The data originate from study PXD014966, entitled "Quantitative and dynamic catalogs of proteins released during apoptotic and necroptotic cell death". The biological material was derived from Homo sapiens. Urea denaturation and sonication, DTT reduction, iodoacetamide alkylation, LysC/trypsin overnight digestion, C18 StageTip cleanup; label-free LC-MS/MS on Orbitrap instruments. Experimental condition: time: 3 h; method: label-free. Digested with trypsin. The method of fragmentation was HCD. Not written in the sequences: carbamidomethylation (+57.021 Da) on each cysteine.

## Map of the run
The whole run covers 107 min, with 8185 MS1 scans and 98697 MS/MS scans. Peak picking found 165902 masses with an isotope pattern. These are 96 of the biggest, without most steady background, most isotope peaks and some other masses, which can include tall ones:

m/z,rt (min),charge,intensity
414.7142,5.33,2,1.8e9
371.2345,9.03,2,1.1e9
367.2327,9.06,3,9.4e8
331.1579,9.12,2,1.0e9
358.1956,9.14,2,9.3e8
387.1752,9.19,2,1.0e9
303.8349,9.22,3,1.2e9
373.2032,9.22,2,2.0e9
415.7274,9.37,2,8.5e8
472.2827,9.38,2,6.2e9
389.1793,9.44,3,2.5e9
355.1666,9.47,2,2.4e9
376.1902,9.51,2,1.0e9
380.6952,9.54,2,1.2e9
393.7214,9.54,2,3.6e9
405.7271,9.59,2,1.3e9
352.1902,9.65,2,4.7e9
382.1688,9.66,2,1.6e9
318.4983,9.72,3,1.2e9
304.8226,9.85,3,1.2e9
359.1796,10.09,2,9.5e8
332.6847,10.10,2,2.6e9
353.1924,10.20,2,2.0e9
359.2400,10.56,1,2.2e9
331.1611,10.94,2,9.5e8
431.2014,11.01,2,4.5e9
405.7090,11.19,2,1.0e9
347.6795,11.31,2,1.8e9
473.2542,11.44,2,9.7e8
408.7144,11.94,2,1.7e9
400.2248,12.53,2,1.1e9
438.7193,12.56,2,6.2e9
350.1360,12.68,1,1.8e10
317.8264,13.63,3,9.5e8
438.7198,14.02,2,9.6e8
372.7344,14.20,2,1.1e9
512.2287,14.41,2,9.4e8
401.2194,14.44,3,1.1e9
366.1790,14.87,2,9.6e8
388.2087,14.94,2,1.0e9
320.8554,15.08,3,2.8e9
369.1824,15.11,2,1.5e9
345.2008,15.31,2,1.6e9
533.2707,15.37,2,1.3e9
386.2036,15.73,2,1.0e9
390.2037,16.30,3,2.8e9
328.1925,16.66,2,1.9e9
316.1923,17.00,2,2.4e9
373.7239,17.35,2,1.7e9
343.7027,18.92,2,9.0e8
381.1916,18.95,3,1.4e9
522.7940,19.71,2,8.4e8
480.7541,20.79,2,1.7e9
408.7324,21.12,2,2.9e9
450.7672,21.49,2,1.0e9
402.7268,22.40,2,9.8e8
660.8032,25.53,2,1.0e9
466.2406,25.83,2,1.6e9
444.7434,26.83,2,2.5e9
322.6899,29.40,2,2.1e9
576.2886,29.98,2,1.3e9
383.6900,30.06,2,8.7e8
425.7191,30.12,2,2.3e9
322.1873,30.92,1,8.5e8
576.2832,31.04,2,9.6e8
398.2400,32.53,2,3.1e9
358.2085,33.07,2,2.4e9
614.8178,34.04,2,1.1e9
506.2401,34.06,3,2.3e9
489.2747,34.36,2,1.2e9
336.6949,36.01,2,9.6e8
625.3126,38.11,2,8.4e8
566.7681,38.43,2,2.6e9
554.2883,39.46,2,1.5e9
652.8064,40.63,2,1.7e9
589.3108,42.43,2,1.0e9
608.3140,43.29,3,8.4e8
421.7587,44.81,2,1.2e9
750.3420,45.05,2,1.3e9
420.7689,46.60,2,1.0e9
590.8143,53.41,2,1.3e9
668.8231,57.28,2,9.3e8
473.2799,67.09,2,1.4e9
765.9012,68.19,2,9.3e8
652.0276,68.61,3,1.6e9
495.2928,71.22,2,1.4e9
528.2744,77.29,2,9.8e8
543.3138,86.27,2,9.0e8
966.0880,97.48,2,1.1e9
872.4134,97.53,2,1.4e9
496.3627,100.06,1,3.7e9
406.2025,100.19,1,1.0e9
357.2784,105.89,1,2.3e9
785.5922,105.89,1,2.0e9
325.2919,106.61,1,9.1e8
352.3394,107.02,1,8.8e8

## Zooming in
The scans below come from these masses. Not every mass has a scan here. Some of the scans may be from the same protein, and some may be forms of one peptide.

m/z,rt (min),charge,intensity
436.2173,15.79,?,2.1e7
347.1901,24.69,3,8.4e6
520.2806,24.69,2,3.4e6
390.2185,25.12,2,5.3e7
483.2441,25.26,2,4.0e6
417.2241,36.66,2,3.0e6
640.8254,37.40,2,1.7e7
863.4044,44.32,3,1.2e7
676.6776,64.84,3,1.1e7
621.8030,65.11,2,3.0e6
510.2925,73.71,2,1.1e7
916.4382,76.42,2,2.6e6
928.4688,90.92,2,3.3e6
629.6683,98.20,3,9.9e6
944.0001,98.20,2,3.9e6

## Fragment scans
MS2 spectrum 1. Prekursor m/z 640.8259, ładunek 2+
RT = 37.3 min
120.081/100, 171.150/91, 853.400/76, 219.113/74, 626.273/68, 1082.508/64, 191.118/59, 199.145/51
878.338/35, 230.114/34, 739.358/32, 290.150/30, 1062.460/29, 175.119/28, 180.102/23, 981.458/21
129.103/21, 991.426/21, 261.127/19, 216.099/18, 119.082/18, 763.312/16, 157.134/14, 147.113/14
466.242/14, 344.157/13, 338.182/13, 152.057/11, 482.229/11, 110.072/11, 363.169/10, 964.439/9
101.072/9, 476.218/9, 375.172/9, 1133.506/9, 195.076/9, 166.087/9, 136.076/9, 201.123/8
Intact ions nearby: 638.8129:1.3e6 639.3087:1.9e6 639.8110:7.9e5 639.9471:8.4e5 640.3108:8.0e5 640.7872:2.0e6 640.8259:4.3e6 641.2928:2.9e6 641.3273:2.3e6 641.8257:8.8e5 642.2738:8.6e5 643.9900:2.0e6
Assigned peaks: 175.12 [y1 +R] | 338.18 [y2 +Y] | 466.24 [y3 +Q] | 626.27 [y4 +C] | 739.36 [y5 +I] | 853.40 [y6 +N] | 981.46 [y7 +Q] | 1082.51 [y8 +T] | 199.15 [b2 +VV] | 964.44 [y7-17] | 171.15 [a2] | 201.12 [int VT] | 230.11 [int TQ] | 344.16 [int TQN] | 101.07 [imm(Q)] | 136.08 [imm(Y)]
Candidate: VVTQNICQYR
Certainty: 99%
Not ruled out: none
Protein: Cell cycle and apoptosis regulator protein 2 (CCAR2, Q8N163)
Probable second peptide in the scan: FAALDNEEEDK/2 at m/z 640.79, with 147.11 [y1] | 219.11 [b2] | 290.15 [b3] | 763.31 [y6] | 878.34 [y7] | 991.43 [y8] | 1062.46 [y9]

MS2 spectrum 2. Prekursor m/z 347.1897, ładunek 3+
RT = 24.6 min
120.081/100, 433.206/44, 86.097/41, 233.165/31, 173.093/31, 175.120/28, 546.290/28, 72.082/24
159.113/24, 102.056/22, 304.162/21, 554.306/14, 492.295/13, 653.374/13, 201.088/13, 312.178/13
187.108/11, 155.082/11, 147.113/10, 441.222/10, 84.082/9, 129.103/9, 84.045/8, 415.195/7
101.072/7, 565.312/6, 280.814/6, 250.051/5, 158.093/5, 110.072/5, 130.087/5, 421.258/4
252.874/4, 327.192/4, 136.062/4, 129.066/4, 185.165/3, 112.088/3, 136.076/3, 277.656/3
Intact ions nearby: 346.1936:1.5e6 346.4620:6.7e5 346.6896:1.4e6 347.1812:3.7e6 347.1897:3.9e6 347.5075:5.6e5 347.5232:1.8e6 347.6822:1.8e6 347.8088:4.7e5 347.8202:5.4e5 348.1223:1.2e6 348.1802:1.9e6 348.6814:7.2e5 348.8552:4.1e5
Assigned peaks: 175.12 [y1 +R] | 312.18 [y2 +H] | 441.22 [y3 +E] | 554.31 [y4 +L] | 277.66 [y4^2+] | 653.37 [y5 +V] | 327.19 [y5^2+] | 201.09 [b2 +AE] | 158.09 [y1-17] | 173.09 [a2] | 72.08 [imm(V)] | 84.05 [imm(E-18)] | 86.10 [imm(L/I)] | 102.06 [imm(E)] | 110.07 [imm(H)] | 112.09 [imm(R-17)]
Candidate: AESVVLEHR
Certainty: 99%
Not ruled out: none
Protein: Chitinase domain-containing protein 1 (CHID1, Q9BWS9)

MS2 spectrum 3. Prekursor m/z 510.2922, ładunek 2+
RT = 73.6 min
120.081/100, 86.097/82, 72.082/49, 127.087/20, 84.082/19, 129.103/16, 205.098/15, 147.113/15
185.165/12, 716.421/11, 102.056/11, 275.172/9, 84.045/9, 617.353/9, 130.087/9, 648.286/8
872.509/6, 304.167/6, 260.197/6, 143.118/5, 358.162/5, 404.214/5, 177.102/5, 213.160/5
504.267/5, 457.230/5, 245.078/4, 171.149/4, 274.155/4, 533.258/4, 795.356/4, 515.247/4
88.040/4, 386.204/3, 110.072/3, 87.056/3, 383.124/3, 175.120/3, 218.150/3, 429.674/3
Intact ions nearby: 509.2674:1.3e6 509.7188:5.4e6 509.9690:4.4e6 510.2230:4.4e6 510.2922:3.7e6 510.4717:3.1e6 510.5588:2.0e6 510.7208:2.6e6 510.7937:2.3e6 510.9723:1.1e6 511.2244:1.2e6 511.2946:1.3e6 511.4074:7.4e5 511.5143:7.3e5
Assigned peaks: 147.11 [y1 +K] | 260.20 [y2 +I] | 504.27 [y4 +DE] | 617.35 [y5 +L] | 716.42 [y6 +V] | 872.51 [y8 +GV] | 205.10 [b2 +FG] | 304.17 [b3 +V] | 129.10 [y1-18] | 130.09 [y1-17] | 177.10 [a2] | 185.17 [int VL-28] | 213.16 [int VL] | 245.08 [int DE] | 358.16 [int LDE] | 457.23 [int VLDE] | 72.08 [imm(V)] | 84.05 [imm(E-18)] | 84.08 [imm(K-17)] | 86.10 [imm(L/I)] | 88.04 [imm(D)] | 102.06 [imm(E)] | 120.08 [imm(F)]
Candidate: FGVVLDEIK
Certainty: 99%
Not ruled out: none
Protein: Coatomer subunit epsilon (COPE, O14579)

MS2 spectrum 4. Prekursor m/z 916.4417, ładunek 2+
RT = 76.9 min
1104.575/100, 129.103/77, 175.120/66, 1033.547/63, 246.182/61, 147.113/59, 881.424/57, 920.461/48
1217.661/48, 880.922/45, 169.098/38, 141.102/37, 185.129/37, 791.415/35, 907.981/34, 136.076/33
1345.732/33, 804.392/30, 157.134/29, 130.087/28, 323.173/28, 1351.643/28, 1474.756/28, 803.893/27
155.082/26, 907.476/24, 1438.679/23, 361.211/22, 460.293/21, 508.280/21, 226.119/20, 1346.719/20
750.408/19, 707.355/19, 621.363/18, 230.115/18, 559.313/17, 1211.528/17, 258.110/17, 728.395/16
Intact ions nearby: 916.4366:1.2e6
Assigned peaks: 147.11 [y1 +K] | 246.18 [y2 +V] | 361.21 [y3 +D] | 508.28 [y4 +F] | 621.36 [y5 +L] | 750.41 [y6 +E] | 1351.64 [y13] | 1438.68 [y14 +S] | 803.89 [y16^2+ +PA] | 880.92 [y18^2+ +PG] | 169.10 [b2 +AP] | 226.12 [b3 +G] | 323.17 [b4 +P] | 1211.53 [b14] | 129.10 [y1-18] | 130.09 [y1-17] | 141.10 [a2] | 804.39 [y16^2+ 13C] | 881.42 [y18^2+ 13C]
Candidate: APGPASGGSGEVDELFDVK
Certainty: 99%
Not ruled out: none
Protein: Coatomer subunit epsilon (COPE, O14579)

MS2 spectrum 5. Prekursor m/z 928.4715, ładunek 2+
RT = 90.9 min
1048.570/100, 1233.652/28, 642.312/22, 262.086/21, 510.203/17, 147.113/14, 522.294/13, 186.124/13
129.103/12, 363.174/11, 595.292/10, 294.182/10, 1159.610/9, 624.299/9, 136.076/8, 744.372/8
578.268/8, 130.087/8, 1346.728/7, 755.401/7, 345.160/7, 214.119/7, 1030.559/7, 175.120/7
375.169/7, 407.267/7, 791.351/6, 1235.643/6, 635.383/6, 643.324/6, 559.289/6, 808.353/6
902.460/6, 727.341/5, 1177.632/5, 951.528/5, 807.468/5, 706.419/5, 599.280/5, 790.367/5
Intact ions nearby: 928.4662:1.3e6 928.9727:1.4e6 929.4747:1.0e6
Assigned peaks: 147.11 [y1 +K] | 294.18 [y2 +F] | 407.27 [y3 +L] | 522.29 [y4 +D] | 635.38 [y5 +L] | 706.42 [y6 +A] | 807.47 [y7 +T] | 1048.57 [y10 +PGS] | 1233.65 [y12 +GQ] | 1346.73 [y13 +L] | 510.20 [b4] | 129.10 [y1-18] | 130.09 [y1-17] | 1030.56 [y10-18] | 1159.61 [y11-17] | 345.16 [b3-18] | 559.29 [b5-64] | 744.37 [b7-64] | 262.09 [int NM(ox)] | 375.17 [int NM(ox)L]
Candidate: FTNM(ox)LGQPGSTALDLFK
Certainty: 99%
Not ruled out: none
Protein: Pre-mRNA-processing factor 40 homolog A (PRPF40A, O75400)

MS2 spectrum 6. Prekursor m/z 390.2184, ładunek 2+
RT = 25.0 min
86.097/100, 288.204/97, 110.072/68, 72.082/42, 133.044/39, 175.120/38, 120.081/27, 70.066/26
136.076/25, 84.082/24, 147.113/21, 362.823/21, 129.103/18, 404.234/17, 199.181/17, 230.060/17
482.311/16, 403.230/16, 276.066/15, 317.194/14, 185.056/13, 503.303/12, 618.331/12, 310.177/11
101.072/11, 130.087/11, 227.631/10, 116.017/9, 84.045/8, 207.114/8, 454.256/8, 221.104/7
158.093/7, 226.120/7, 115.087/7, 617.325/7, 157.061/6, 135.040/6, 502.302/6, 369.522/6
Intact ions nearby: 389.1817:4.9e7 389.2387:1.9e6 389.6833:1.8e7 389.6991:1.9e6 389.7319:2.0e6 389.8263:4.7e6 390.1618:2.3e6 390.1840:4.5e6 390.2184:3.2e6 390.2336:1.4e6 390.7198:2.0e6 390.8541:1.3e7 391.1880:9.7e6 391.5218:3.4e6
Assigned peaks: -
Candidate: not identified

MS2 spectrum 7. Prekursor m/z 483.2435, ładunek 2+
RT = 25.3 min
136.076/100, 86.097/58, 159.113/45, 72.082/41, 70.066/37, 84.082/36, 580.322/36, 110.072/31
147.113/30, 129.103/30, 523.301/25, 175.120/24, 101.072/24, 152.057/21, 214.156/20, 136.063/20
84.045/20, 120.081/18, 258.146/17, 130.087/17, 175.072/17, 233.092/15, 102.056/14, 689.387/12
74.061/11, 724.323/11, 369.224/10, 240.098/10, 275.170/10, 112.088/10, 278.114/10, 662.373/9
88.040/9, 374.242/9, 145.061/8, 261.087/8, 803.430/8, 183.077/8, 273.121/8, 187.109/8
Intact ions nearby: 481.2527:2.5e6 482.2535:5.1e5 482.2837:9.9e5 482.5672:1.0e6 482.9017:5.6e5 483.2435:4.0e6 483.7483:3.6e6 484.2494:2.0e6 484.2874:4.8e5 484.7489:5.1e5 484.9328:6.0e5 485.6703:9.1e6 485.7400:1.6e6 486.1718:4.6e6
Assigned peaks: 175.12 [y1 +R] | 369.22 [y3 +PP] | 523.30 [y5 +PG] | 580.32 [y6 +G] | 183.08 [b2-18] | 240.10 [b3-18] | 70.07 [imm(P)] | 84.05 [imm(Q-17)] | 101.07 [imm(Q)] | 112.09 [imm(R-17)]
Candidate: (ac)-ASGQGPGPPR
Certainty: 90%
Not ruled out: none
Protein: Bcl-2 homologous antagonist/killer (BAK1, Q16611)

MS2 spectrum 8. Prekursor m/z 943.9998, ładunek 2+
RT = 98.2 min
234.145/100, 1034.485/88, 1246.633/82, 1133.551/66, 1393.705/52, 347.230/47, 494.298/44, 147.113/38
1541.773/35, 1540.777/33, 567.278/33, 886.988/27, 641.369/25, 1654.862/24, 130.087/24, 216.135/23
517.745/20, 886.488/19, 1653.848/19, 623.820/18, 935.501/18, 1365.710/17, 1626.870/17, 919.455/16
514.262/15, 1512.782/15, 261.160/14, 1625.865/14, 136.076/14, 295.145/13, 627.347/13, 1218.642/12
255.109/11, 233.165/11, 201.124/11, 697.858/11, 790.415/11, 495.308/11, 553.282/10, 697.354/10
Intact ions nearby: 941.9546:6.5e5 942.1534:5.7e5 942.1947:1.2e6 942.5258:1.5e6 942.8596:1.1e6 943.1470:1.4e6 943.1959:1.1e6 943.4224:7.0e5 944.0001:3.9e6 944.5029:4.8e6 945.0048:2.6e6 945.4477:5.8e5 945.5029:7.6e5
Assigned peaks: 147.11 [y1 +K] | 234.15 [y2 +S] | 347.23 [y3 +L] | 494.30 [y4 +F] | 641.37 [y5 +F] | 886.49 [y14^2+] | 514.26 [b4] | 627.35 [b5 +I] | 790.42 [b6 +Y] | 919.46 [b7 +E] | 1034.49 [b8 +D] | 517.75 [b8^2+] | 1133.55 [b9 +V] | 567.28 [b9^2+] | 1246.63 [b10 +L] | 623.82 [b10^2+] | 1393.71 [b11 +F] | 697.35 [b11^2+] | 1540.78 [b12 +F] | 1653.85 [b13 +L] | 130.09 [y1-17] | 216.14 [y2-18] | 255.11 [b2-17] | 1218.64 [a10] | 1365.71 [a11] | 1512.78 [a12] | 1625.87 [a13] | 201.12 [int LS] | 233.17 [int LF-28] | 261.16 [int LF] | 295.15 [int FF] | 136.08 [imm(Y)] | 697.86 [b11^2+ 13C] | 886.99 [y14^2+ 13C] | 1541.77 [b12 13C] | 1626.87 [a13 13C] | 1654.86 [b13 13C]
Candidate: DRLEIYEDVLFFLSK
Certainty: 99%
Not ruled out: none
Protein: Pre-mRNA-processing factor 40 homolog A (PRPF40A, O75400)

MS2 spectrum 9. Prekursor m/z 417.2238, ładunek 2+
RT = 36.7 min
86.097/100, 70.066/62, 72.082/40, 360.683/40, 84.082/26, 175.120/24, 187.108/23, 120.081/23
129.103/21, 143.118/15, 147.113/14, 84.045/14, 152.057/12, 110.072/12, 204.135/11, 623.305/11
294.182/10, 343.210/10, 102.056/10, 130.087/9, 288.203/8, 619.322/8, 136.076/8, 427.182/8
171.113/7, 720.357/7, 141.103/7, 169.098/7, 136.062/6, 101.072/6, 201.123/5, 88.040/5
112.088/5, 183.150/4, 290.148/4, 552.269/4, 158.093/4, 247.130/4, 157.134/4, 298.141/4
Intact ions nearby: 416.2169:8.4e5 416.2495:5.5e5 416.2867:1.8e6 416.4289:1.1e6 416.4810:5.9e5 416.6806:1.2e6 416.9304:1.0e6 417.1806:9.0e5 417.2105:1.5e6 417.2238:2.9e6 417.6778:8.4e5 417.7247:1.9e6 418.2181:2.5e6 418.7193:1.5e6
Assigned peaks: 147.11 [y1 +K] | 294.18 [y2 +F] | 552.27 [y4 +EE] | 623.31 [y5 +A] | 720.36 [y6 +P] | 360.68 [y6^2+] | 129.10 [y1-18] | 130.09 [y1-17] | 183.15 [a2] | 141.10 [int PA-28] | 169.10 [int PA] | 298.14 [int PAE] | 427.18 [int PAEE] | 70.07 [imm(P)] | 84.05 [imm(E-18)] | 84.08 [imm(K-17)] | 86.10 [imm(L/I)] | 102.06 [imm(E)] | 120.08 [imm(F)]
Candidate: LPAEEFK
Certainty: 99%
Not ruled out: none
Protein: Bifunctional polynucleotide phosphatase/kinase (PNKP, Q96T60)

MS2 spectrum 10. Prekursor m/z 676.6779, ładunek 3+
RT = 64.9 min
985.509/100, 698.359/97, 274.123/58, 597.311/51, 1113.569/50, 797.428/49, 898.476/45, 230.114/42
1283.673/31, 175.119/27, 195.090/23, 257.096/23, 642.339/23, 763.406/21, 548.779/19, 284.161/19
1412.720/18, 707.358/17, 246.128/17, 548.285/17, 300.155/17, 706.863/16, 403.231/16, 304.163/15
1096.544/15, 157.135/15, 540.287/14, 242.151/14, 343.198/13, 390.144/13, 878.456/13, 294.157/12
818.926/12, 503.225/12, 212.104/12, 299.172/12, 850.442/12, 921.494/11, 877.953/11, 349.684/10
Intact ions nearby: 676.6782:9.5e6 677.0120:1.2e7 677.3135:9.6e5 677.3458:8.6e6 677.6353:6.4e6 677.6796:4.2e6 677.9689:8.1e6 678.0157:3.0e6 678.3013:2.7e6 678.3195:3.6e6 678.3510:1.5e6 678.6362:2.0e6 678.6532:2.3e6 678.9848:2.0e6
Assigned peaks: 175.12 [y1 +R] | 304.16 [y2 +E] | 403.23 [y3 +V] | 540.29 [y4 +H] | 597.31 [y5 +G] | 698.36 [y6 +T] | 349.68 [y6^2+] | 797.43 [y7 +V] | 898.48 [y8 +T] | 985.51 [y9 +S] | 1113.57 [y10 +Q] | 1283.67 [y12 +GL] | 642.34 [y12^2+] | 1412.72 [y13 +E] | 706.86 [y13^2+] | 763.41 [y14^2+ +L] | 877.95 [y16^2+ +TQ] | 274.12 [b2 +LC] | 503.23 [b4 +TQ] | 1096.54 [y10-17] | 548.29 [y10-18^2+] | 548.78 [y10-17^2+] | 818.93 [y15-17^2+] | 246.13 [a2] | 195.09 [int GH] | 212.10 [int TQ-18] | 230.11 [int TQ] | 242.15 [int QL] | 294.16 [int GHV] | 299.17 [int GLQ] | 300.16 [int LEG] | 343.20 [int TQL] | 390.14 [int CTQ] | 878.46 [y16^2+ 13C]
Candidate: LCTQLEGLQSTVTGHVER
Certainty: 99%
Not ruled out: none
Protein: Enhancer of mRNA-decapping protein 4 (EDC4, Q6P2E9)

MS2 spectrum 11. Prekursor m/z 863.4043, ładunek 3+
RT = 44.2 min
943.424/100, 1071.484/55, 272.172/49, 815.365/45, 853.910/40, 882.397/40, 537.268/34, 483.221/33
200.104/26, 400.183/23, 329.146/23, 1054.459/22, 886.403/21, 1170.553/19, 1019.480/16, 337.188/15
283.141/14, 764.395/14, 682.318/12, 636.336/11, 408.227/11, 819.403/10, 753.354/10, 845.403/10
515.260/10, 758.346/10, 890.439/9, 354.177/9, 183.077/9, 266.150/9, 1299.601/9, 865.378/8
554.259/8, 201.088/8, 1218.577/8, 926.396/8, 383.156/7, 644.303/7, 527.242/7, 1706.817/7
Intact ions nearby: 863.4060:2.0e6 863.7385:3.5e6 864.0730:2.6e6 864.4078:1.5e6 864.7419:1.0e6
Assigned peaks: 272.17 [y2 +PR] | 515.26 [y4 +NE] | 644.30 [y5 +E] | 758.35 [y6 +N] | 815.37 [y7 +G] | 886.40 [y8 +A] | 943.42 [y9 +G] | 1071.48 [y10 +Q] | 1170.55 [y11 +V] | 1299.60 [y12 +E] | 1706.82 [y17] | 853.91 [y17^2+] | 200.10 [b2 +AQ] | 329.15 [b3 +E] | 400.18 [b4 +A] | 554.26 [b6 +PG] | 682.32 [b7 +Q] | 753.35 [b8 +A] | 882.40 [b9 +E] | 1218.58 [b13] | 926.40 [y9-17] | 1054.46 [y10-17] | 527.24 [y10-18^2+] | 845.40 [y17-17^2+] | 183.08 [b2-17] | 383.16 [b4-17] | 865.38 [b9-17] | 201.09 [int EA] | 266.15 [int PPA] | 283.14 [int PGQ] | 337.19 [int PPAA] | 354.18 [int APGQ] | 408.23 [int PPAAA] | 483.22 [int PGQAE] | 537.27 [int PPAAAE]
Candidate: AQEAPGQAEPPAAAEVQGAGNENEPR
Certainty: 99%
Not ruled out: none
Protein: Na(+)/H(+) exchange regulatory cofactor NHE-RF1 (NHERF1, O14745)

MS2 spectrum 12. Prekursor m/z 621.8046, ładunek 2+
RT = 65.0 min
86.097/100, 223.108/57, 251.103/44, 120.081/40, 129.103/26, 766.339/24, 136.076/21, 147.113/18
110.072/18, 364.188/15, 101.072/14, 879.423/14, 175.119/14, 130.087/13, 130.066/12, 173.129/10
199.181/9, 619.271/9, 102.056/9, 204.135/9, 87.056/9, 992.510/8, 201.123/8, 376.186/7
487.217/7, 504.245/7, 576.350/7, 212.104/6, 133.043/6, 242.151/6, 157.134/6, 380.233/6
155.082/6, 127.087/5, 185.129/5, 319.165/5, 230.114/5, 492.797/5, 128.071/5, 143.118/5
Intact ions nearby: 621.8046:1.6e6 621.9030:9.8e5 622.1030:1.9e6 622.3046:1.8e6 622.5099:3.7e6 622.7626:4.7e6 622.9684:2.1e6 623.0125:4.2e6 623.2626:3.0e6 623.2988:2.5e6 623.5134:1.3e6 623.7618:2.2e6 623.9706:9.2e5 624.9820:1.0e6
Assigned peaks: 147.11 [y1 +K] | 376.19 [y3 +ND] | 504.25 [y4 +Q] | 619.27 [y5 +D] | 766.34 [y6 +F] | 879.42 [y7 +L] | 992.51 [y8 +L] | 251.10 [b2 +SY] | 364.19 [b3 +L] | 129.10 [y1-18] | 130.09 [y1-17] | 487.22 [y4-17] | 223.11 [a2] | 86.10 [imm(L/I)] | 87.06 [imm(N)] | 101.07 [imm(Q)] | 120.08 [imm(F)] | 136.08 [imm(Y)]
Candidate: SYLLFDQNDK
Certainty: 99%
Not ruled out: none
Protein: Cartilage-associated protein (CRTAP, O75718)

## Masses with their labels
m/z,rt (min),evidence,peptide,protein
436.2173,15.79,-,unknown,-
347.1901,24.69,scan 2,AESVVLEHR,CHID1
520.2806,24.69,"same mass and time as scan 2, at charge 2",AESVVLEHR,CHID1
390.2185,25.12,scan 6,unknown,-
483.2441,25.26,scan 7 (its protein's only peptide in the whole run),(ac)-ASGQGPGPPR,BAK1 (rests on one peptide)
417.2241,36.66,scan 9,LPAEEFK,PNKP
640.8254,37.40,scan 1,VVTQNICQYR,CCAR2
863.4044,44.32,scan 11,AQEAPGQAEPPAAAEVQGAGNENEPR,NHERF1
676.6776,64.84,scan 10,LCTQLEGLQSTVTGHVER,EDC4
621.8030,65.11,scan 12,SYLLFDQNDK,CRTAP
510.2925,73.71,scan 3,FGVVLDEIK,COPE
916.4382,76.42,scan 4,APGPASGGSGEVDELFDVK,COPE
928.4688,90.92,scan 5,FTNM(ox)LGQPGSTALDLFK,PRPF40A
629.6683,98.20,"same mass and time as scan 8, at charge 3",DRLEIYEDVLFFLSK,PRPF40A
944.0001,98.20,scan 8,DRLEIYEDVLFFLSK,PRPF40A

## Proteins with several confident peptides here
- Scans 3 and 4: 2 peptides of Coatomer subunit epsilon (COPE, O14579). These scans cover residues 5-23 and 66-74 of its 308 residues.
- Scans 5 and 8: 2 peptides of Pre-mRNA-processing factor 40 homolog A (PRPF40A, O75400). These scans cover residues 503-517 and 646-662 of its 957 residues.